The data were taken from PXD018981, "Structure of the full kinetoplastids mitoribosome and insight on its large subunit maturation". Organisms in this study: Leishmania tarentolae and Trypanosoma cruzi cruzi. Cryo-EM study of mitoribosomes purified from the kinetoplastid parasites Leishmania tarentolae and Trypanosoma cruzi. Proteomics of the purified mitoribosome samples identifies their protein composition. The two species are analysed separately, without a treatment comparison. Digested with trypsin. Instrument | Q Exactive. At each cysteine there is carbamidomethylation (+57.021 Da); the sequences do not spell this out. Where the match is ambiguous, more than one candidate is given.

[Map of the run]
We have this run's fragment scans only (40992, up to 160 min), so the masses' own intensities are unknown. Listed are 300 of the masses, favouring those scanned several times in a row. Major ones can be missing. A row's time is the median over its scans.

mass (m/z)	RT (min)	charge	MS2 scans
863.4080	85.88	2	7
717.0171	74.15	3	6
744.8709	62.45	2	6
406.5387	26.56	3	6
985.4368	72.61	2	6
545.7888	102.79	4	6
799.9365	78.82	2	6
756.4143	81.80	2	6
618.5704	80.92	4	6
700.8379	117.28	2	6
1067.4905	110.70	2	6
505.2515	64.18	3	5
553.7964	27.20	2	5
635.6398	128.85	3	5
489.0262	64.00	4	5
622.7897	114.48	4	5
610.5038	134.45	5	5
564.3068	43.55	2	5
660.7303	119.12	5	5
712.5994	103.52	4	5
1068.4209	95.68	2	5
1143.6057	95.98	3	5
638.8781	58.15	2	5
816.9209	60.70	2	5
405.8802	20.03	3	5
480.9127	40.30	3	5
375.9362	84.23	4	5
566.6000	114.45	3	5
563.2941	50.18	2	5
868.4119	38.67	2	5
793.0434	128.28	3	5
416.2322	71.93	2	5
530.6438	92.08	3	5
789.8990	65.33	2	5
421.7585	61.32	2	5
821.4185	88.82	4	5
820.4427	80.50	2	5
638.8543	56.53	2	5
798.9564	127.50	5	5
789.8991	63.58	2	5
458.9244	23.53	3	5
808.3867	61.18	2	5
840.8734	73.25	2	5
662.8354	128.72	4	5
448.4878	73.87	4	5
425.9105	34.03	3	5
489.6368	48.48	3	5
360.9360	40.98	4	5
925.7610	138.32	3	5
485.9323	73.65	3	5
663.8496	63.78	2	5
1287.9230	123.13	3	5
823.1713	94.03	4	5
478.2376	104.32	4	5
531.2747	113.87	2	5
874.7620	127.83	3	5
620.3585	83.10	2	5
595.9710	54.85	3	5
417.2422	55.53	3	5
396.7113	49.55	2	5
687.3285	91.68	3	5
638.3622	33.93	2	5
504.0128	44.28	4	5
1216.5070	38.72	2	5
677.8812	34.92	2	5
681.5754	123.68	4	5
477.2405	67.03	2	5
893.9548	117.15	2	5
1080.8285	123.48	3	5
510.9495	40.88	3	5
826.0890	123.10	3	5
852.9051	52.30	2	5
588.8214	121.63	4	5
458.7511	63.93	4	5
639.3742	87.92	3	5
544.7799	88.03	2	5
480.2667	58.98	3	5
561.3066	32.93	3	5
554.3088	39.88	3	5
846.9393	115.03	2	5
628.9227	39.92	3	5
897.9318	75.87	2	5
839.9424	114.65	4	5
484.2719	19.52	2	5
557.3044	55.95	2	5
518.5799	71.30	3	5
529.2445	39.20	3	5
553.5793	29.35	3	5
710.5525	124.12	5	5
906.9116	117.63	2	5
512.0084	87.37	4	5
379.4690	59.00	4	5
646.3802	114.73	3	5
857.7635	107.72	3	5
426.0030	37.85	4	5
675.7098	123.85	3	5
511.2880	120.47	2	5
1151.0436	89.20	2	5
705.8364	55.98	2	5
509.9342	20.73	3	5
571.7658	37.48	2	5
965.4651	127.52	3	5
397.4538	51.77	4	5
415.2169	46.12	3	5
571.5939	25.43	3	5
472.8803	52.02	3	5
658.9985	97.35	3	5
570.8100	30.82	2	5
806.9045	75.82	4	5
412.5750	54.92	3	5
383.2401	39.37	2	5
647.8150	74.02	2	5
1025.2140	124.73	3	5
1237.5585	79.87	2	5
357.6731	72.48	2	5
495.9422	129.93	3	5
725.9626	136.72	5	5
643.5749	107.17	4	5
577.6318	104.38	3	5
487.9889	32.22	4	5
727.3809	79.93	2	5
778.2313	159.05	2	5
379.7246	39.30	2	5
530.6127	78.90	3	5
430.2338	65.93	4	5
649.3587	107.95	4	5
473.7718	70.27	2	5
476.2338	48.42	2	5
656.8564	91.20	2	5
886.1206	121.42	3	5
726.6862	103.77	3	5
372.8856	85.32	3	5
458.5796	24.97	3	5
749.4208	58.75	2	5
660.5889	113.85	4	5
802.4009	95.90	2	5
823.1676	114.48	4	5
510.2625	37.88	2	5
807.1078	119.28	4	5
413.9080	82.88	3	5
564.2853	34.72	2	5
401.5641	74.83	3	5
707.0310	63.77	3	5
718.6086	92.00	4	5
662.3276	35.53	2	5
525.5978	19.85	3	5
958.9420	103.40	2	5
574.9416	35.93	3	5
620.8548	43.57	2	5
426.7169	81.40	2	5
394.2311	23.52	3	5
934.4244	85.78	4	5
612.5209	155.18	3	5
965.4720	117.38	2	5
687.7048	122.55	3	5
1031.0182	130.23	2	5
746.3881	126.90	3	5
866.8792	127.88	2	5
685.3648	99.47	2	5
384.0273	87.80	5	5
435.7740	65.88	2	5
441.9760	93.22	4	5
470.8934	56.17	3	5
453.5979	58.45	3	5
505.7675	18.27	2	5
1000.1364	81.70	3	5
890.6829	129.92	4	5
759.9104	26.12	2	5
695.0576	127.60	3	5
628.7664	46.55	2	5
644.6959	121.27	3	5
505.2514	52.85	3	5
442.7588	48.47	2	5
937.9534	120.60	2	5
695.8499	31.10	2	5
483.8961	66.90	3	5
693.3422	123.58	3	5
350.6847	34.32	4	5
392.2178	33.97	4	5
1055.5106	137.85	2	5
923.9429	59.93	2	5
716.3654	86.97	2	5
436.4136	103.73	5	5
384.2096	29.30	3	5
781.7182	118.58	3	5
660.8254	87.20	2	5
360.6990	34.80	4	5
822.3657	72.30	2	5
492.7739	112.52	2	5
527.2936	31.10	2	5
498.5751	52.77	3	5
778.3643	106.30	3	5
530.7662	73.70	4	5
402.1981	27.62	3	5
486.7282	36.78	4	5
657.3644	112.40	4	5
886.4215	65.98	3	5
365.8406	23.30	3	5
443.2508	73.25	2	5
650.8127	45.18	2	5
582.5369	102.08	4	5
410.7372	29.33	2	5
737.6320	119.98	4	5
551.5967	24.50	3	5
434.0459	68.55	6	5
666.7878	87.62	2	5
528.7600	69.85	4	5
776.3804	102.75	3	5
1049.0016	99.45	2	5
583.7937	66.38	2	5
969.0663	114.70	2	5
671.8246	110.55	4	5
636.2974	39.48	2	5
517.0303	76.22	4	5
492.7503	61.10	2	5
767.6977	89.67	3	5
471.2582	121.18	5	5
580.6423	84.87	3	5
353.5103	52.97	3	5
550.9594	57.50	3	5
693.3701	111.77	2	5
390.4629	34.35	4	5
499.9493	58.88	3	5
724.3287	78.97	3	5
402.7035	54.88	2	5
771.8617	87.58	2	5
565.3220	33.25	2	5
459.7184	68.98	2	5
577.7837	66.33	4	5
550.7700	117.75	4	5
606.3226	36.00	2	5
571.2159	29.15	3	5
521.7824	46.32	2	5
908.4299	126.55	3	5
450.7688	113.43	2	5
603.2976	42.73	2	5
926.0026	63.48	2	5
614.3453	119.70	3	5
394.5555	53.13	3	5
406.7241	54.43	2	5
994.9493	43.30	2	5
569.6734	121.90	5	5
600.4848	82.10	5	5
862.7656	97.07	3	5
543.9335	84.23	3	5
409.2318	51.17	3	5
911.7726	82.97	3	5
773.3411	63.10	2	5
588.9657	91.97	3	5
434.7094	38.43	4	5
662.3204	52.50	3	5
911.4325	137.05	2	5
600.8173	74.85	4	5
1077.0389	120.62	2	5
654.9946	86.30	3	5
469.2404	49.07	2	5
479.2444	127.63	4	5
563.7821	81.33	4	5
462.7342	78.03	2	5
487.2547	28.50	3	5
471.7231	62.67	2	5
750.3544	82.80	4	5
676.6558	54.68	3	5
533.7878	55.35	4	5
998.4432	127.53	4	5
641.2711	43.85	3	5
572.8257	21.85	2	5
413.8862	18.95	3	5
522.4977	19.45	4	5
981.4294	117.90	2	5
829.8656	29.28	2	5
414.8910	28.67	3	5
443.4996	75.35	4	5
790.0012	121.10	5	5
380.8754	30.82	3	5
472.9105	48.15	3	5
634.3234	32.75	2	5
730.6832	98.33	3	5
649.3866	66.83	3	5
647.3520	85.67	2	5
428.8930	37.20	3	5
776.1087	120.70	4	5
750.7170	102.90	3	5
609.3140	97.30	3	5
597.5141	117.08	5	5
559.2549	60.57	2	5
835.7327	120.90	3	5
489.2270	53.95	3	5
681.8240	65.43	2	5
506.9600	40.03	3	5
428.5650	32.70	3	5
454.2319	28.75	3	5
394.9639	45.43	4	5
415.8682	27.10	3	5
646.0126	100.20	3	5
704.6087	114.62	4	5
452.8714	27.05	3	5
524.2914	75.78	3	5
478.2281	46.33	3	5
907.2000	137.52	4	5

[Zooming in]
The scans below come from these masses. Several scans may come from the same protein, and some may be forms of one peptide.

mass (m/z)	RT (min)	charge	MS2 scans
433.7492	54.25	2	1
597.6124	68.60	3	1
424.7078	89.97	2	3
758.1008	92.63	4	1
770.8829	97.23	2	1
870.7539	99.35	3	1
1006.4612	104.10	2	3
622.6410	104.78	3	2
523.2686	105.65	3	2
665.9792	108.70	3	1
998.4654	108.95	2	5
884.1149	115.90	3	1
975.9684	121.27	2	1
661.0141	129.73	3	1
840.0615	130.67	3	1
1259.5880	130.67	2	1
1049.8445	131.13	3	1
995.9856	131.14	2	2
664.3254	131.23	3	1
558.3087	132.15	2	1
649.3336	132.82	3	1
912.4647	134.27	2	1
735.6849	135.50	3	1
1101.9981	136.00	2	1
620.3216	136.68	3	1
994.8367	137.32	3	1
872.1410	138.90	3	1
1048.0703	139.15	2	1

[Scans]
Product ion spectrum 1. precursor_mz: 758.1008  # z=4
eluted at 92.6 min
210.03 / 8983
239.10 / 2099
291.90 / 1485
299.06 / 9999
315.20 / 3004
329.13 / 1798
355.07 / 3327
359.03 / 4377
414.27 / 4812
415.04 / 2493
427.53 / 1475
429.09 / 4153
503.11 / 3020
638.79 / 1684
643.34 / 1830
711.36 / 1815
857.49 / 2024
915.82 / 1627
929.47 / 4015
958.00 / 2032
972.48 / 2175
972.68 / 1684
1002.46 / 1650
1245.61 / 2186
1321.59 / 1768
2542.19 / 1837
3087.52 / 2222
Peak identities: 414.27: y(4), 711.36: y(6) +HC, 972.48: y(8) +FN, 1321.59: y(11) +EGY, 329.13: b(3) +APC
Interpretation: APCSAVGHGGIYHSQSVEGYFNHCPGLK
Estimated confidence: low
Alternative assignments: none
Protein: 3-methyl-2-oxobutanoate dehydrogenase (2-methylpropanoyl-transferring) (LtaPh_3501600, A0A640KSL7), if the peptide is right

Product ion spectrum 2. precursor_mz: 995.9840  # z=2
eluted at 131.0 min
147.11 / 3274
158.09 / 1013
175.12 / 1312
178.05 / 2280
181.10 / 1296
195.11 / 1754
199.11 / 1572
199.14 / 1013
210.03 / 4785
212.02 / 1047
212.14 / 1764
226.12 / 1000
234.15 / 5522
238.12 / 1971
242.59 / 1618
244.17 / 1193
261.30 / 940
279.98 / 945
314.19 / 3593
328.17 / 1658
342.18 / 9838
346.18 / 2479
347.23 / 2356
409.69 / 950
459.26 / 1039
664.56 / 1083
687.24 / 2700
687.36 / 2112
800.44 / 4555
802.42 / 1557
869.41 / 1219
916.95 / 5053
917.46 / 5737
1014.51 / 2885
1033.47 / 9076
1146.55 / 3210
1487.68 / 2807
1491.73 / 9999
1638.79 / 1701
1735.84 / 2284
Peak identities: 147.11: y(1) +K, 234.15: y(2) +S, 347.23: y(3) +L, 1033.47: y(9), 1146.55: y(10) +I, 1491.73: y(13) +PTF, 1638.79: y(14) +F, 1735.84: y(15) +P, 916.95: y(16)++ +P, 238.12: b(3)-H2O, 328.17: int(FPT-H2O), 342.18: int(PPF), 346.18: int(FPT), 459.26: int(PTFI), 687.36: int(PPFPTF)
Interpretation: GTPPFPTFIPSEEEDLSK
Estimated confidence: very high
Alternative assignments: none
Protein: Large ribosomal subunit protein uL3m (LtaPh_2900300, A0A640KS05)

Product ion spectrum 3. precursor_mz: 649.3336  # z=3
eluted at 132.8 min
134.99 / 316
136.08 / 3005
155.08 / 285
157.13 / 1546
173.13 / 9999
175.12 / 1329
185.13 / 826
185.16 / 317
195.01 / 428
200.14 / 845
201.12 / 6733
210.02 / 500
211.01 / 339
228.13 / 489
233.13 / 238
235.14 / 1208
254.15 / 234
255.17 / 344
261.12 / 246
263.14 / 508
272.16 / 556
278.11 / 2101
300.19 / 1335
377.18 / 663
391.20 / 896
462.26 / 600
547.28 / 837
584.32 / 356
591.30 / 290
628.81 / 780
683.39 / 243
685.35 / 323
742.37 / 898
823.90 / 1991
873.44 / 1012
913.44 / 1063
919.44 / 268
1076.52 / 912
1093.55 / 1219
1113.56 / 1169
Peak identities: 913.44: y(9), 1113.56: y(11) +SI, 823.90: y(16)++, 873.44: y(17)++ +V, 201.12: b(2) +SL, 300.19: b(3) +V, 173.13: a(2), 157.13: int(IA-CO), 185.13: int(IA), 254.15: int(ASI-H2O), 272.16: int(ASI)
Interpretation: SLVASIDFSIAGDTIDHGK
Estimated confidence: low
Alternative assignments: none
Protein: Uncharacterized protein (C4B63_120g32, A0A2V2UQG1, Trypanosoma cruzi), if the peptide is right

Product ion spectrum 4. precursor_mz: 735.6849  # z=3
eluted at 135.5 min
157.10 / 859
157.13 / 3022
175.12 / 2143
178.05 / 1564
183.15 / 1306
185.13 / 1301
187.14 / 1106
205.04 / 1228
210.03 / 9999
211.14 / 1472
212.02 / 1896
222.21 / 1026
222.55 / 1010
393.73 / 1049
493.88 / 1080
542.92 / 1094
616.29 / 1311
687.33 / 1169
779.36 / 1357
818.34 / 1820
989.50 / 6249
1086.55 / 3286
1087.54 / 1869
Peak identities: 175.12: y(1) +R, 616.29: y(4) +MYF, 779.36: y(5) +Y, 989.50: y(7) +PL, 1086.55: y(8) +P, 185.13: b(2) +LA, 818.34: b(7), 157.13: a(2), 183.15: int(PL-CO), 211.14: int(PL)
Interpretation: LATDECQLTSPPLYMYFR
Estimated confidence: high
Alternative assignments: none
Protein: Large ribosomal subunit protein uL3m (LtaPh_2900300, A0A640KS05)

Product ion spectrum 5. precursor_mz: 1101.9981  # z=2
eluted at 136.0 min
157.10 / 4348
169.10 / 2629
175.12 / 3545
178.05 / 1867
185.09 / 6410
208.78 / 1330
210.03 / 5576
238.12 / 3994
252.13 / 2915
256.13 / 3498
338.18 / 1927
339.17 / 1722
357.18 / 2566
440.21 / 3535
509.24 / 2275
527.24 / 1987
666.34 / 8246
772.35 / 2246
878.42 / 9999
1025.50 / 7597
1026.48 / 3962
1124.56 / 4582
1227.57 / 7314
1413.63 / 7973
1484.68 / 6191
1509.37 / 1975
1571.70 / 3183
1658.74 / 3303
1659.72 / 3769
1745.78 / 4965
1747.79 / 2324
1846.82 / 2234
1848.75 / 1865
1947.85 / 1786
Peak identities: nothing assigned
Interpretation: unidentified

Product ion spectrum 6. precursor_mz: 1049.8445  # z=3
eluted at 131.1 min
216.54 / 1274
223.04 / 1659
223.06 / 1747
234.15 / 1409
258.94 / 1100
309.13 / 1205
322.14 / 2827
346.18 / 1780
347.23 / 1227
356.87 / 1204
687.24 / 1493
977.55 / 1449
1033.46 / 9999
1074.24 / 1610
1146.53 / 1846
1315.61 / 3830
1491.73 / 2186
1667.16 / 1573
Relative to scan 2, this peptide measures about 1156.56 Da heavier. Recurring here: scan 2's y(2), y(3), y(9) and y(13).
Peak identities: 234.15: y(2) +SK, 347.23: y(3) +L, 1033.46: y(9), 1491.73: y(13), 322.14: b(3) +GYT, 1315.61: b(11), 346.18: int(FPT)
Interpretation: GYTLWNEHRGTPPFPTFIPSEEEDLSK
Estimated confidence: high
Alternative assignments: none
Protein: Large ribosomal subunit protein uL3m (LtaPh_2900300, A0A640KS05)

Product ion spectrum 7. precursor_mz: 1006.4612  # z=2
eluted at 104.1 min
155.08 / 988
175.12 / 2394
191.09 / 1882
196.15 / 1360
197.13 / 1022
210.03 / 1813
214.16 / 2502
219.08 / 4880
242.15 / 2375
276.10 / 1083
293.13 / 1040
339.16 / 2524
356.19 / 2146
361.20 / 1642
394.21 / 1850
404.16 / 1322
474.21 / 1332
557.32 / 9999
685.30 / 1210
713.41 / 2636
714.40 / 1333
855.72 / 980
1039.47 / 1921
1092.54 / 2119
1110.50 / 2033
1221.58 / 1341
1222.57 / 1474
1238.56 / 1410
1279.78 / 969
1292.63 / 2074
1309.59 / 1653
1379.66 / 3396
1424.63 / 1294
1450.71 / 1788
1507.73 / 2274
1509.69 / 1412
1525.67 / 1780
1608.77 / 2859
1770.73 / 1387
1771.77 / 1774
Peak identities: 175.12: y(1) +R, 361.20: y(2) +W, 557.32: y(4) +PV, 713.41: y(6) +GV, 1092.54: y(9) +TYD, 1221.58: y(10) +E, 1292.63: y(11) +A, 1379.66: y(12) +S, 1450.71: y(13) +A, 1507.73: y(14) +G, 1608.77: y(15) +T, 219.08: b(2) +M(ox)A, 276.10: b(3) +G, 404.16: b(4) +Q, 155.08: b(2)-CH4SO, 191.09: a(2), 197.13: int(VP), 1222.57: y(10) iso1
Interpretation: M(ox)AGQTGASAETYDGVPVWR
Estimated confidence: very high
Alternative assignments: none
Protein: Large ribosomal subunit protein uL3m (LtaPh_2900300, A0A640KS05)

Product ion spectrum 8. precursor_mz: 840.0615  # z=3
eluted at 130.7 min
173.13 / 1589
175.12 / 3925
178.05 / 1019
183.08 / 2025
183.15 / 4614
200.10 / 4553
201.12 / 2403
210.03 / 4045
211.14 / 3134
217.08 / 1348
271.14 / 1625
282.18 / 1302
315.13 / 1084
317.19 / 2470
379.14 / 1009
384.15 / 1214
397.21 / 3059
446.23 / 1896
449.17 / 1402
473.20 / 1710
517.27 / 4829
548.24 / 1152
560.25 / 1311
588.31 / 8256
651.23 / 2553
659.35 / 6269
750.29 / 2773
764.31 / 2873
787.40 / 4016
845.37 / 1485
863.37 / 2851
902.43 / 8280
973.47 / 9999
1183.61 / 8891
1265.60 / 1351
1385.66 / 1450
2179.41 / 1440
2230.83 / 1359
Peak identities: 175.12: y(1) +R, 317.19: y(3) +AA, 446.23: y(4) +E, 517.27: y(5) +A, 588.31: y(6) +A, 659.35: y(7) +A, 787.40: y(8) +Q, 902.43: y(9) +D, 973.47: y(10) +A, 1183.61: y(12) +PL, 1385.66: y(14) +SD, 201.12: b(2) +IS, 764.31: b(7), 863.37: b(8) +V, 560.25: b(5)-H2O, 845.37: b(8)-H2O, 173.13: a(2), 183.15: int(PL-CO), 200.10: int(AQ), 211.14: int(PL), 271.14: int(AQA), 282.18: int(PLA), 315.13: int(ADQ), 397.21: int(DPLA), 449.17: int(DFDA)
Interpretation: ISDDFDAVAQASDPLADQAAAEAAR
Estimated confidence: very high
Alternative assignments: none
Protein: Uncharacterized protein (LtaPh_2316300, A0A640KGG8)

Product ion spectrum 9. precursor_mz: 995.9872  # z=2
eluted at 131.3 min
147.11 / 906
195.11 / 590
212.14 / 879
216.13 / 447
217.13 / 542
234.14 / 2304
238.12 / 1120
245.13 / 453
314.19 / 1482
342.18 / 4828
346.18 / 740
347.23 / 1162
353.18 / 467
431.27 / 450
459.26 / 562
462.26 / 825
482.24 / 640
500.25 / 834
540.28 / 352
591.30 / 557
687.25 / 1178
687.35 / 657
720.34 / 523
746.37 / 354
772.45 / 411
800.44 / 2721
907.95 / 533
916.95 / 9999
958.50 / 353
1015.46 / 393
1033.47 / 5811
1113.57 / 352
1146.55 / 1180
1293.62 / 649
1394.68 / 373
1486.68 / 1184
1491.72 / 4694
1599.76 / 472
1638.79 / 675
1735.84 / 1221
The same precursor as scan 2 and at about the same time. The peaks in common include scan 2's y(2), y(3), y(9), y(10), y(13), y(14), y(15) and y(16)++.
Peak identities: 147.11: y(1) +K, 234.14: y(2) +S, 347.23: y(3) +L, 462.26: y(4) +D, 591.30: y(5) +E, 720.34: y(6) +E, 1033.47: y(9) +PSE, 1146.55: y(10) +I, 1293.62: y(11) +F, 1394.68: y(12) +T, 1491.72: y(13) +P, 746.37: y(13)++, 1638.79: y(14) +F, 1735.84: y(15) +P, 916.95: y(16)++ +P, 353.18: b(4), 500.25: b(5) +F, 958.50: b(9), 216.13: y(2)-H2O, 1015.46: y(9)-H2O, 907.95: y(16)-H2O++, 238.12: b(3)-H2O, 482.24: b(5)-H2O, 195.11: int(PP), 217.13: int(PF-CO), 245.13: int(PF), 342.18: int(PPF), 346.18: int(FPT), 459.26: int(PTFI), 540.28: int(PPFPT), 687.25: int(PSEEED), 687.35: int(PPFPTF)
Interpretation: GTPPFPTFIPSEEEDLSK
Estimated confidence: very high
Alternative assignments: none
Protein: Large ribosomal subunit protein uL3m (LtaPh_2900300, A0A640KS05)

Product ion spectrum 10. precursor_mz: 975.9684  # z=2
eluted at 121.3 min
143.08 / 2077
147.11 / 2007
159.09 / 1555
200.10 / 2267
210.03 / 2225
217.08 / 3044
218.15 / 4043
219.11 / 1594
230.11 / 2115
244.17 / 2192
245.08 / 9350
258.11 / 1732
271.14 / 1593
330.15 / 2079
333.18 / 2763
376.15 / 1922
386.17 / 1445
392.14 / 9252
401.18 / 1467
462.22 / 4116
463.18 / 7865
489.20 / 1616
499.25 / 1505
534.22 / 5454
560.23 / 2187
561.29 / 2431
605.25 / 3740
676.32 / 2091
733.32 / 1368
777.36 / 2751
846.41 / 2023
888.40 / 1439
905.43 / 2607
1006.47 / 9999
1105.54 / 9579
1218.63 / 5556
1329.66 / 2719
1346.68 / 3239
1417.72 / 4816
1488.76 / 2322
Peak identities: 147.11: y(1) +K, 218.15: y(2) +A, 333.18: y(3) +D, 462.22: y(4) +E, 561.29: y(5) +V, 676.32: y(6) +D, 777.36: y(7) +T, 905.43: y(8) +Q, 1006.47: y(9) +T, 1105.54: y(10) +V, 1218.63: y(11) +L, 1346.68: y(12) +Q, 1417.72: y(13) +A, 1488.76: y(14) +A, 245.08: b(2) +DE, 392.14: b(3) +F, 463.18: b(4) +A, 534.22: b(5) +A, 605.25: b(6) +A, 733.32: b(7) +Q, 846.41: b(8) +L, 888.40: y(8)-NH3, 1329.66: y(12)-NH3, 217.08: a(2), 143.08: int(AA), 200.10: int(AQ), 219.11: int(FA), 230.11: int(TQ), 271.14: int(AAQ)
Interpretation: DEFAAAQLVTQTDVEDAK
Estimated confidence: very high
Alternative assignments: none
Protein: Large ribosomal subunit protein uL3m (LtaPh_2900300, A0A640KS05)

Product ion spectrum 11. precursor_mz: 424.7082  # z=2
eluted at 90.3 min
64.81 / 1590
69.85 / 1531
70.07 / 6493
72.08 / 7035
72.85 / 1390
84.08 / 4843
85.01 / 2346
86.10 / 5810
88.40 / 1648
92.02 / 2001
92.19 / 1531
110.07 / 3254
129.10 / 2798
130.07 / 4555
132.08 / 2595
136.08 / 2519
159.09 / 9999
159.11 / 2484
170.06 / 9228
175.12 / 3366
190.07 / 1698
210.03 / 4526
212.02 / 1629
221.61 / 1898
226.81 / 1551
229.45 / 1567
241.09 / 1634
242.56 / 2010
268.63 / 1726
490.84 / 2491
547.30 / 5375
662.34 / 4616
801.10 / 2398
Peak identities: nothing assigned
Interpretation: unassigned

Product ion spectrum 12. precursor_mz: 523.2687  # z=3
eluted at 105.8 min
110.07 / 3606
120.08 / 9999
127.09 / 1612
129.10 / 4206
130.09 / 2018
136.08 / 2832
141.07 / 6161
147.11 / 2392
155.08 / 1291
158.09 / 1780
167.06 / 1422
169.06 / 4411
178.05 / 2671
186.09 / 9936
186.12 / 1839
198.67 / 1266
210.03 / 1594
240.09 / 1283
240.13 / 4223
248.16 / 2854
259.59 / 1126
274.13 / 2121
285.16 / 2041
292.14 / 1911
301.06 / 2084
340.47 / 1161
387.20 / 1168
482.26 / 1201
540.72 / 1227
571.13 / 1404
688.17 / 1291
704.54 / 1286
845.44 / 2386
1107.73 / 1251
Peak identities: 147.11: y(1) +K, 248.16: y(2) +T, 482.26: y(4) +SF, 845.44: y(7) +SLY, 186.09: b(2) +AN, 285.16: b(3) +V, 129.10: y(1)-H2O, 130.09: y(1)-NH3, 169.06: b(2)-NH3, 158.09: a(2), 127.09: int(GP-CO), 155.08: int(GP), 292.14: int(GPH), 110.07: Imm-H, 120.08: Imm-F, 136.08: Imm-Y
Interpretation: ANVFGPHSLYSFTK
Estimated confidence: high
Alternative assignments: none
Protein: Uncharacterized protein (LtaPh_2503900, A0A640KN77)

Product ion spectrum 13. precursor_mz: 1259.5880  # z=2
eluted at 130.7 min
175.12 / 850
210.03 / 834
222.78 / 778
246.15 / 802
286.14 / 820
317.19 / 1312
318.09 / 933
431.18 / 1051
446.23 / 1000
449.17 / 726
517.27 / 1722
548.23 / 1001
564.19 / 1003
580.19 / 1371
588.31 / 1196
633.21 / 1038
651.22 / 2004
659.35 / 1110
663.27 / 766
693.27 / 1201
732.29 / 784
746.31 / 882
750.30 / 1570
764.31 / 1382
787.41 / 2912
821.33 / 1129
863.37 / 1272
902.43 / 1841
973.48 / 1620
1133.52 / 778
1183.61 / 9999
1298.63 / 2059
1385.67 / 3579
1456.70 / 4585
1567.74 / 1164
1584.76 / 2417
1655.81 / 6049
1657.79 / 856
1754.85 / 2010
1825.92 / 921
The same neutral mass as scan 8, in a different charge state and at about the same time. Shared peaks include that scan's y(5), y(6), y(7), y(8), y(9), y(10), y(12) and y(14).
Peak identities: 175.12: y(1) +R, 246.15: y(2) +A, 317.19: y(3) +A, 446.23: y(4) +E, 517.27: y(5) +A, 588.31: y(6) +A, 659.35: y(7) +A, 787.41: y(8) +Q, 902.43: y(9) +D, 973.48: y(10) +A, 1183.61: y(12) +PL, 1298.63: y(13) +D, 1385.67: y(14) +S, 1456.70: y(15) +A, 1584.76: y(16) +Q, 1655.81: y(17) +A, 1754.85: y(18) +V, 1825.92: y(19) +A, 431.18: b(4), 693.27: b(6) +FD, 764.31: b(7) +A, 863.37: b(8) +V, 1133.52: b(11) +AQA, 1567.74: y(16)-NH3, 746.31: b(7)-H2O, 286.14: int(DAV), 318.09: int(SDD), 449.17: int(DFDA)
Interpretation: ISDDFDAVAQASDPLADQAAAEAAR
Estimated confidence: very high
Alternative assignments: none
Protein: Uncharacterized protein (LtaPh_2316300, A0A640KGG8)

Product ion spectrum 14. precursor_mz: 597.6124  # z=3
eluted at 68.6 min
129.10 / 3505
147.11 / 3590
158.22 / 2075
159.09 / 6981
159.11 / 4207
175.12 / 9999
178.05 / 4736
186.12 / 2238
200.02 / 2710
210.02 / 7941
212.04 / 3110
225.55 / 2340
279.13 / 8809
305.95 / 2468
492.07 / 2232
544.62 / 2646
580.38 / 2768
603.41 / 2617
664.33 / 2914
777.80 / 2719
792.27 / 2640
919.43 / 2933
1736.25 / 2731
Peak identities: nothing assigned
Interpretation: none found

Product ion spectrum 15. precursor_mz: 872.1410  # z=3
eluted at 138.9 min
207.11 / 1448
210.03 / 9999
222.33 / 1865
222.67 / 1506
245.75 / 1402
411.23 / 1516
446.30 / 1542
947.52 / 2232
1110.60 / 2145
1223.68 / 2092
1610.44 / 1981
Peak identities: 947.52: b(8), 1110.60: b(9) +Y, 1223.68: b(10) +L
Interpretation: IDYKNSLIYLPTLIDADVGTYVK
Estimated confidence: low
Alternative assignments: none
Protein: Large ribosomal subunit protein uL3m (LtaPh_2900300, A0A640KS05), if the peptide is right

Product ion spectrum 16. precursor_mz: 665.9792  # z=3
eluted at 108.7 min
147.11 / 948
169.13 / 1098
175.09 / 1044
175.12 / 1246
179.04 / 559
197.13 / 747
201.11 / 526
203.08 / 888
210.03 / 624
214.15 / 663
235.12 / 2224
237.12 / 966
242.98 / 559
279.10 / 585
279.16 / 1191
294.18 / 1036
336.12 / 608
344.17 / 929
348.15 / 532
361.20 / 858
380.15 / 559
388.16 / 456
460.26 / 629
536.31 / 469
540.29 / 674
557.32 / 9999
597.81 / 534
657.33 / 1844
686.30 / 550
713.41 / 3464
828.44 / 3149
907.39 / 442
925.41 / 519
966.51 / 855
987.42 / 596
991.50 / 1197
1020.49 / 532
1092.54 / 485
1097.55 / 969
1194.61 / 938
Compared with scan 7, this peptide measures about 15.99 Da lighter. The peaks in common include scan 7's y(1), y(2), y(4), y(6) and y(9). Shifted by that mass: scan 7's b(2) to 203.08, b(4) to 388.16.
Peak identities: 175.12: y(1) +R, 361.20: y(2) +W, 460.26: y(3) +V, 557.32: y(4) +P, 279.16: y(4)++, 713.41: y(6) +GV, 828.44: y(7) +D, 991.50: y(8) +Y, 1092.54: y(9) +T, 203.08: b(2) +MA, 388.16: b(4) +GQ, 344.17: y(2)-NH3, 540.29: y(4)-NH3, 686.30: b(8)-H2O, 987.42: b(11)-H2O, 175.09: a(2), 169.13: int(VP-CO), 197.13: int(VP), 279.10: int(YD), 336.12: int(YDG), 380.15: int(TYD)
Interpretation: MAGQTGASAETYDGVPVWR
Estimated confidence: very high
Alternative assignments: none
Protein: Large ribosomal subunit protein uL3m (LtaPh_2900300, A0A640KS05)
Probable second peptide in the scan: HPMTTLDELFK/2 at m/z 666.34, with 147.11: y(1), 235.12: b(2), 294.18: y(2), 536.31: y(4), 925.41: b(8), 966.51: y(8), 1097.55: y(9), 1194.61: y(10)

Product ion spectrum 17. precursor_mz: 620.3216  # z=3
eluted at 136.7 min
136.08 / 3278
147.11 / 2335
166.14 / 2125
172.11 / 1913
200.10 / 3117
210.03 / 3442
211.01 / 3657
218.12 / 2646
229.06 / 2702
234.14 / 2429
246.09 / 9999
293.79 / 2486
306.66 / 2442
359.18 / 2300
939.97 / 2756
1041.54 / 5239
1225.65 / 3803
Peak identities: 147.11: y(1) +K, 234.14: y(2) +S, 1041.54: y(10), 1225.65: y(12) +AI, 246.09: b(2) +MN, 359.18: b(3) +L, 229.06: b(2)-NH3, 172.11: int(QA-CO), 200.10: int(QA)
Interpretation: MNLFQAINSGLDHALSK
Estimated confidence: high
Alternative assignments: none
Protein: 3-methyl-2-oxobutanoate dehydrogenase (2-methylpropanoyl-transferring) (LtaPh_3501600, A0A640KSL7)

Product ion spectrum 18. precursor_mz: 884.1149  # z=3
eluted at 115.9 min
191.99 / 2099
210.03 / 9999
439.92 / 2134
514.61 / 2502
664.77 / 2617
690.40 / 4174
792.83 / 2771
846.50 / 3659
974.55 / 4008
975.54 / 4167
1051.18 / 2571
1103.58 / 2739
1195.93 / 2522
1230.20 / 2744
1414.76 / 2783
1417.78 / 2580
Peak identities: 690.40: y(6), 846.50: y(8) +GV, 974.55: y(10) +GA, 1103.58: y(11) +E, 1414.76: y(14) +PTI, 975.54: y(10) iso1
Interpretation: TVTDLHAEHMTPTIEGAGVAPSLFR
Estimated confidence: low
Alternative assignments: none
Protein: Uncharacterized protein (LtaPh_2316300, A0A640KGG8), if the peptide is right

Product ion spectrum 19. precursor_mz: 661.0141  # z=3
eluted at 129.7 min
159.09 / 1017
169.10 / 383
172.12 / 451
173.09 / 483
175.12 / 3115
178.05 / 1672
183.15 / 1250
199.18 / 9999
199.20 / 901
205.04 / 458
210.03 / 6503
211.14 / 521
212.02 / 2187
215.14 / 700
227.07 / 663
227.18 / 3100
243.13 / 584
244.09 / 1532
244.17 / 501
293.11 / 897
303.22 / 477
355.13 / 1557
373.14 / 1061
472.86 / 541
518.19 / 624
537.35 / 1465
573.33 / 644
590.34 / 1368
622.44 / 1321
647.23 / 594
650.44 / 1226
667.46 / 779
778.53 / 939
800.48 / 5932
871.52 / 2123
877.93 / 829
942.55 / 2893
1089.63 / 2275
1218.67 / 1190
Peak identities: 175.12: y(1) +R, 303.22: y(2) +K, 590.34: y(4) +WT, 800.48: y(6) +PL, 871.52: y(7) +A, 942.55: y(8) +A, 1089.63: y(9) +F, 1218.67: y(10) +E, 227.18: b(2) +LL, 199.18: a(2), 169.10: int(AP), 183.15: int(PL-CO), 211.14: int(PL), 215.14: int(LE-CO), 243.13: int(LE), 244.09: int(DQ), 293.11: int(YE), 355.13: int(EDQ-H2O), 373.14: int(EDQ), 159.09: Imm-W
Interpretation: LLEDQYEFAAPLWTKR with an M+1 precursor
Estimated confidence: very high
Alternative assignments: none
Protein: Uncharacterized protein (LtaPh_2316300, A0A640KGG8)

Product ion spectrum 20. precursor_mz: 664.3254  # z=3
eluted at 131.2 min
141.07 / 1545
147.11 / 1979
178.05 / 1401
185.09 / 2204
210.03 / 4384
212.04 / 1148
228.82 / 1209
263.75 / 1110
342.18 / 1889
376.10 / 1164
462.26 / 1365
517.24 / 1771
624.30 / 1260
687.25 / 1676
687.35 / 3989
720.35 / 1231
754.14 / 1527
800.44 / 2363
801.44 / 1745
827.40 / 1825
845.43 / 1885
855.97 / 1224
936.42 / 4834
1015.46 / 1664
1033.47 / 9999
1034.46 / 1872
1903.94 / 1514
Same neutral mass as scan 9, in a different charge state and at about the same time. Shared peaks include that scan's y(1), y(4), y(6) and y(9).
Peak identities: 147.11: y(1) +K, 462.26: y(4) +DLS, 720.35: y(6) +EE, 936.42: y(8) +SE, 1033.47: y(9) +P, 517.24: y(9)++, 845.43: b(8), 1015.46: y(9)-H2O, 141.07: b(2)-H2O, 827.40: b(8)-H2O, 185.09: int(PS), 342.18: int(PPF), 687.25: int(PSEEED), 687.35: int(PPFPTF)
Interpretation: GTPPFPTFIPSEEEDLSK
Estimated confidence: high
Alternative assignments: none
Protein: Large ribosomal subunit protein uL3m (LtaPh_2900300, A0A640KS05)

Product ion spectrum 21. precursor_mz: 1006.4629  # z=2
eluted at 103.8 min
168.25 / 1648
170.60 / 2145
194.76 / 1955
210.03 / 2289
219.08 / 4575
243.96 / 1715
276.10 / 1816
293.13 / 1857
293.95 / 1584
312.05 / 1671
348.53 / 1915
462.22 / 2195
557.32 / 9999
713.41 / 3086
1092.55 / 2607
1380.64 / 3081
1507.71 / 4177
Same precursor as scan 7 and at about the same time. Recurring here: that scan's b(2), b(3), y(4), y(6), y(9) and y(14).
Peak identities: 557.32: y(4), 713.41: y(6) +GV, 1092.55: y(9) +TYD, 1507.71: y(14), 219.08: b(2) +M(ox)A, 276.10: b(3) +G
Interpretation: M(ox)AGQTGASAETYDGVPVWR
Estimated confidence: high
Alternative assignments: none
Protein: Large ribosomal subunit protein uL3m (LtaPh_2900300, A0A640KS05)

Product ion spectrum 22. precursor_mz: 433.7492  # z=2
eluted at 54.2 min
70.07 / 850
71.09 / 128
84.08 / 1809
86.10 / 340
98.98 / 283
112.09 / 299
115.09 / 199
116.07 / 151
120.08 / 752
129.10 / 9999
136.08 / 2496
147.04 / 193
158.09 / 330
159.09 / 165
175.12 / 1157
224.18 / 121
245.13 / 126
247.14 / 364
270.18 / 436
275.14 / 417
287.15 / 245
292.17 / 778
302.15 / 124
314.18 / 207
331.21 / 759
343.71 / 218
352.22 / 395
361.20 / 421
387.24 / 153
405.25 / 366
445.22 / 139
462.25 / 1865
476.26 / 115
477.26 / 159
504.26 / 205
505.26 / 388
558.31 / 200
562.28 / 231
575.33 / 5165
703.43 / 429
Peak identities: 175.12: y(1) +R, 331.21: y(3) +GV, 462.25: y(4) +M, 575.33: y(5) +L, 703.43: y(6) +K, 352.22: y(6)++, 292.17: b(2) +YK, 405.25: b(3) +L, 158.09: y(1)-NH3, 314.18: y(3)-NH3, 445.22: y(4)-NH3, 558.31: y(5)-NH3, 343.71: y(6)-NH3++, 275.14: b(2)-NH3, 387.24: b(3)-H2O, 245.13: int(LM), 302.15: int(LMG), 84.08: Imm-K-NH3, 86.10: Imm-L/I, 112.09: Imm-R-NH3, 136.08: Imm-Y
Interpretation: YKLMGVR
Estimated confidence: very high
Alternative assignments: none
Protein: Large ribosomal subunit protein uL3m (LtaPh_2900300, A0A640KS05)

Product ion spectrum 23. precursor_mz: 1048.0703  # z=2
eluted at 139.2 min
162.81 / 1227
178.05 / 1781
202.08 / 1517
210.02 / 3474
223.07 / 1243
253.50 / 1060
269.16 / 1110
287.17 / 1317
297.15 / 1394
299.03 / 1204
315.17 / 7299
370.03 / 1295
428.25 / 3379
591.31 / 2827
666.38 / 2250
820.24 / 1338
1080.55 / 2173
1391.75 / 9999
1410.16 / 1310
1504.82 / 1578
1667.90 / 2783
Peak identities: 666.38: y(6), 1080.55: y(10), 1391.75: y(13) +PTL, 1504.82: y(14) +L, 1667.90: y(15) +Y, 202.08: b(2) +NS, 315.17: b(3) +L, 428.25: b(4) +I, 591.31: b(5) +Y, 297.15: b(3)-H2O, 287.17: a(3)
Interpretation: NSLIYLPTLIDADVGTYVK
Estimated confidence: high
Alternative assignments: none
Protein: Large ribosomal subunit protein uL3m (LtaPh_2900300, A0A640KS05)

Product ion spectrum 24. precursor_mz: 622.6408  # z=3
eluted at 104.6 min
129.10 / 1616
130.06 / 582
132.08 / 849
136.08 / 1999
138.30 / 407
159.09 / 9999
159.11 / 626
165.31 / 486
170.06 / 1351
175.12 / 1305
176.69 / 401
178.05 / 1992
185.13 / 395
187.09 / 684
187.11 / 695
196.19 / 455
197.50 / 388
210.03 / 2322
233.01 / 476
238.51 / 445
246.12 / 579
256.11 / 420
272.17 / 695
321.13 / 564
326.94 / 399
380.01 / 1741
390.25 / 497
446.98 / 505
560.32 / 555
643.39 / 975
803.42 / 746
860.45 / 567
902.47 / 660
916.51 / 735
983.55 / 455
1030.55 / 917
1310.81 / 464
Peak identities: 175.12: y(1) +R, 643.39: y(7), 803.42: y(8) +C, 916.51: y(9) +L, 1030.55: y(10) +N, 187.11: b(2) +VS, 159.11: a(2), 185.13: int(LA), 159.09: Imm-W
Interpretation: VSWPDNHNLCGGGLLAR
Estimated confidence: high
Alternative assignments: none
Protein: Uncharacterized protein (LtaPh_2316300, A0A640KGG8)

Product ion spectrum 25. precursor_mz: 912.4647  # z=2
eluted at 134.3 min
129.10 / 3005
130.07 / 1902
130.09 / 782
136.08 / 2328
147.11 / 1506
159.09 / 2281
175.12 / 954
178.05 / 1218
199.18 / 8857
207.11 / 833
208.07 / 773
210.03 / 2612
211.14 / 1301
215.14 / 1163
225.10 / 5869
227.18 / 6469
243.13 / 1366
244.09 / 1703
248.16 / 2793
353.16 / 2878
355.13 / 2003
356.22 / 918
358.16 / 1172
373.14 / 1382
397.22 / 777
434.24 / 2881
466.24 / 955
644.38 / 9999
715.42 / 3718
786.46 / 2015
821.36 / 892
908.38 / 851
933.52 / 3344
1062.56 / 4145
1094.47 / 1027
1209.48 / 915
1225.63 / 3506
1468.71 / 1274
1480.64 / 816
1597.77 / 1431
Peak identities: 147.11: y(1) +K, 248.16: y(2) +T, 434.24: y(3) +W, 644.38: y(5) +PL, 715.42: y(6) +A, 786.46: y(7) +A, 933.52: y(8) +F, 1062.56: y(9) +E, 1225.63: y(10) +Y, 1468.71: y(12) +DQ, 1597.77: y(13) +E, 227.18: b(2) +LL, 356.22: b(3) +E, 129.10: y(1)-H2O, 130.09: y(1)-NH3, 199.18: a(2), 211.14: int(PL), 215.14: int(LE-CO), 243.13: int(LE), 244.09: int(DQ), 355.13: int(EDQ-H2O), 358.16: int(LED), 373.14: int(EDQ), 397.22: int(PLW), 136.08: Imm-Y, 159.09: Imm-W
Interpretation: LLEDQYEFAAPLWTK
Estimated confidence: very high
Alternative assignments: none
Protein: Uncharacterized protein (LtaPh_2316300, A0A640KGG8)

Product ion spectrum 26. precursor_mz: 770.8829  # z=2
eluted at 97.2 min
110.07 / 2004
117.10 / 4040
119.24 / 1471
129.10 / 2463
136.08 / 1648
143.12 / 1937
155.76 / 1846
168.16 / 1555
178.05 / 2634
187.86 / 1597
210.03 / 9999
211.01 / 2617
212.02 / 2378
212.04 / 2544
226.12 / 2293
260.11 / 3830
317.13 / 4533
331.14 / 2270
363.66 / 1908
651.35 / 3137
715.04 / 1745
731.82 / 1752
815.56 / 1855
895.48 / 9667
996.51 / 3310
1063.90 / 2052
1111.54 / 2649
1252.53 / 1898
Peak identities: 651.35: y(5), 895.48: y(7) +PF, 996.51: y(8) +T, 1111.54: y(9) +D, 260.11: b(2) +VC, 317.13: b(3) +G, 331.14: int(CGL), 110.07: Imm-H
Interpretation: VCGLDTPFPLHER
Estimated confidence: very high
Alternative assignments: none
Protein: 3-methyl-2-oxobutanoate dehydrogenase (2-methylpropanoyl-transferring) (LtaPh_3501600, A0A640KSL7)

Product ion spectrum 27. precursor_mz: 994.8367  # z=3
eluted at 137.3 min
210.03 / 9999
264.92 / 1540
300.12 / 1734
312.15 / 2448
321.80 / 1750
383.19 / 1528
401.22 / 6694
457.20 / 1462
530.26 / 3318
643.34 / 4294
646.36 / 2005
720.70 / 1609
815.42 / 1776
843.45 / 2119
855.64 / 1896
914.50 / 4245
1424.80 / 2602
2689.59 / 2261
Peak identities: 401.22: y(3) +PER, 530.26: y(4) +E, 643.34: y(5) +L, 843.45: y(7) +TV, 914.50: y(8) +A, 312.15: int(PVD), 383.19: int(APVD)
Interpretation: AAVTTTTTTNSMAPVDSASFLATVLEPER with an M+1 precursor
Estimated confidence: low
Alternative assignments: none
Protein: Uncharacterized protein (LtaPh_2316300, A0A640KGG8), if the peptide is right

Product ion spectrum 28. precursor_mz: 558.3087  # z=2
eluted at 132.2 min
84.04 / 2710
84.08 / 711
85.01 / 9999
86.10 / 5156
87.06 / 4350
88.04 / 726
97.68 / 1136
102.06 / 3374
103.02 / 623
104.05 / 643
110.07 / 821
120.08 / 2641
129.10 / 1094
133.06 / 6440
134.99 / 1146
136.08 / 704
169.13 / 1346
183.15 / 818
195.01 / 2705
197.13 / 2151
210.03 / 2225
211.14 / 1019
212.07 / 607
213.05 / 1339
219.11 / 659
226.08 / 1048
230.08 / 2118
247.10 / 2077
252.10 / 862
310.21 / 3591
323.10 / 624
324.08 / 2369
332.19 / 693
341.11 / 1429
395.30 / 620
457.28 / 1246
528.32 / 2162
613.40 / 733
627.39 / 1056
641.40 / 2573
Peak identities: nothing assigned
Interpretation: no reliable match

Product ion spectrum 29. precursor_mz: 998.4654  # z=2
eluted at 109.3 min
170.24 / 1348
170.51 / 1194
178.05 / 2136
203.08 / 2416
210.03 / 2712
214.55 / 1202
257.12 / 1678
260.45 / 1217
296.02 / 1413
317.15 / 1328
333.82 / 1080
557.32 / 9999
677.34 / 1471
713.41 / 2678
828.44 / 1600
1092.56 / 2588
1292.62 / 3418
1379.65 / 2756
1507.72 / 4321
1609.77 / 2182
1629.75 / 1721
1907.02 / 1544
The same neutral mass as scan 16, in a different charge state. The peaks in common include scan 16's b(2), y(4), y(6), y(7) and y(9).
Peak identities: 557.32: y(4), 713.41: y(6) +GV, 828.44: y(7) +D, 1092.56: y(9) +TY, 1292.62: y(11) +AE, 1379.65: y(12) +S, 1507.72: y(14) +GA, 203.08: b(2) +MA, 257.12: int(AGQ), 317.15: int(TGAS)
Interpretation: MAGQTGASAETYDGVPVWR
Estimated confidence: high
Alternative assignments: none
Protein: Large ribosomal subunit protein uL3m (LtaPh_2900300, A0A640KS05)

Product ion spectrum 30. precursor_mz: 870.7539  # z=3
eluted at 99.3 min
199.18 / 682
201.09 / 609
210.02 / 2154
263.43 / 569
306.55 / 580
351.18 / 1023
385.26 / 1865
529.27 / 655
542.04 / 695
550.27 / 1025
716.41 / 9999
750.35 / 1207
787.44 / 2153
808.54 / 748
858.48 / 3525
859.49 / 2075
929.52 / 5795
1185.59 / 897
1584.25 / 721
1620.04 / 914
Peak identities: 385.26: y(3) +PLR, 716.41: y(6) +PAY, 787.44: y(7) +A, 858.48: y(8) +A, 929.52: y(9) +A, 351.18: b(4), 550.27: b(6) +AQ, 750.35: b(8) +AE, 201.09: int(AE)
Interpretation: GHGVAQAELDDESTDGVAAAPAYPLR
Estimated confidence: high
Alternative assignments: none
Protein: Uncharacterized protein (LtaPh_2316300, A0A640KGG8)

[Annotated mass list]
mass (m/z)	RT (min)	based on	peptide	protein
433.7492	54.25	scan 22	YKLMGVR	Large ribosomal subunit protein uL3m (A0A640KS05)
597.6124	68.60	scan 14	unlabelled	-
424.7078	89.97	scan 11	unlabelled	-
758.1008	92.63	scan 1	APCSAVGHGGIYHSQSVEGYFNHCPGLK (uncertain)	3-methyl-2-oxobutanoate dehydrogenase (2-methylpropanoyl-transferring) (A0A640KSL7), if the peptide is right
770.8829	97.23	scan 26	VCGLDTPFPLHER	3-methyl-2-oxobutanoate dehydrogenase (2-methylpropanoyl-transferring) (A0A640KSL7)
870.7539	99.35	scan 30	GHGVAQAELDDESTDGVAAAPAYPLR	Uncharacterized protein (A0A640KGG8)
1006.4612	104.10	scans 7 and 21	M(ox)AGQTGASAETYDGVPVWR	Large ribosomal subunit protein uL3m (A0A640KS05)
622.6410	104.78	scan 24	VSWPDNHNLCGGGLLAR	Uncharacterized protein (A0A640KGG8)
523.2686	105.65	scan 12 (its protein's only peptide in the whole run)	ANVFGPHSLYSFTK	Uncharacterized protein (A0A640KN77) (rests on one peptide)
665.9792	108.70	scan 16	MAGQTGASAETYDGVPVWR	Large ribosomal subunit protein uL3m (A0A640KS05)
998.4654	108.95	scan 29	MAGQTGASAETYDGVPVWR	Large ribosomal subunit protein uL3m (A0A640KS05)
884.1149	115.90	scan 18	TVTDLHAEHMTPTIEGAGVAPSLFR (uncertain)	Uncharacterized protein (A0A640KGG8), if the peptide is right
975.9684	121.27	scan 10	DEFAAAQLVTQTDVEDAK	Large ribosomal subunit protein uL3m (A0A640KS05)
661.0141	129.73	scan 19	LLEDQYEFAAPLWTKR with an M+1 precursor	Uncharacterized protein (A0A640KGG8)
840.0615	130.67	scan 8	ISDDFDAVAQASDPLADQAAAEAAR	Uncharacterized protein (A0A640KGG8)
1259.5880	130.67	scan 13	ISDDFDAVAQASDPLADQAAAEAAR	Uncharacterized protein (A0A640KGG8)
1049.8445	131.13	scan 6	GYTLWNEHRGTPPFPTFIPSEEEDLSK	Large ribosomal subunit protein uL3m (A0A640KS05)
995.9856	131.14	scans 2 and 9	GTPPFPTFIPSEEEDLSK	Large ribosomal subunit protein uL3m (A0A640KS05)
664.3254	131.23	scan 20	GTPPFPTFIPSEEEDLSK	Large ribosomal subunit protein uL3m (A0A640KS05)
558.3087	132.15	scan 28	unlabelled	-
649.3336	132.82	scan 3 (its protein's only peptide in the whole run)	SLVASIDFSIAGDTIDHGK (uncertain)	Uncharacterized protein (A0A2V2UQG1), if the peptide is right (rests on one peptide)
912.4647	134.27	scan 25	LLEDQYEFAAPLWTK	Uncharacterized protein (A0A640KGG8)
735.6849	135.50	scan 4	LATDECQLTSPPLYMYFR	Large ribosomal subunit protein uL3m (A0A640KS05)
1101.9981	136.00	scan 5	unlabelled	-
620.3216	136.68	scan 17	MNLFQAINSGLDHALSK	3-methyl-2-oxobutanoate dehydrogenase (2-methylpropanoyl-transferring) (A0A640KSL7)
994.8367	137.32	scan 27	AAVTTTTTTNSMAPVDSASFLATVLEPER with an M+1 precursor (uncertain)	Uncharacterized protein (A0A640KGG8), if the peptide is right
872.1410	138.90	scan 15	IDYKNSLIYLPTLIDADVGTYVK (uncertain)	Large ribosomal subunit protein uL3m (A0A640KS05), if the peptide is right
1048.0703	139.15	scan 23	NSLIYLPTLIDADVGTYVK	Large ribosomal subunit protein uL3m (A0A640KS05)

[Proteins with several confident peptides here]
- Scans 2, 4, 6, 7, 9, 10, 16, 20, 21, 22, 23 and 29: 7 peptides of Large ribosomal subunit protein uL3m (LtaPh_2900300, A0A640KS05). These scans cover residues 290-308, 313-331, 340-402 and 438-444 of its 467 residues. Scan 15 may belong here too.
- Scans 8, 13, 19, 24, 25 and 30: 5 peptides of Uncharacterized protein (LtaPh_2316300, A0A640KGG8). These scans cover residues 148-173, 228-252, 567-583 and 743-758 of its 778 residues. Scans 18 and 27 may belong here too.
- Scans 17 and 26: 2 peptides of 3-methyl-2-oxobutanoate dehydrogenase (2-methylpropanoyl-transferring) (LtaPh_3501600, A0A640KSL7). These scans cover residues 49-65 and 335-347 of its 366 residues. Scan 1 may belong here too.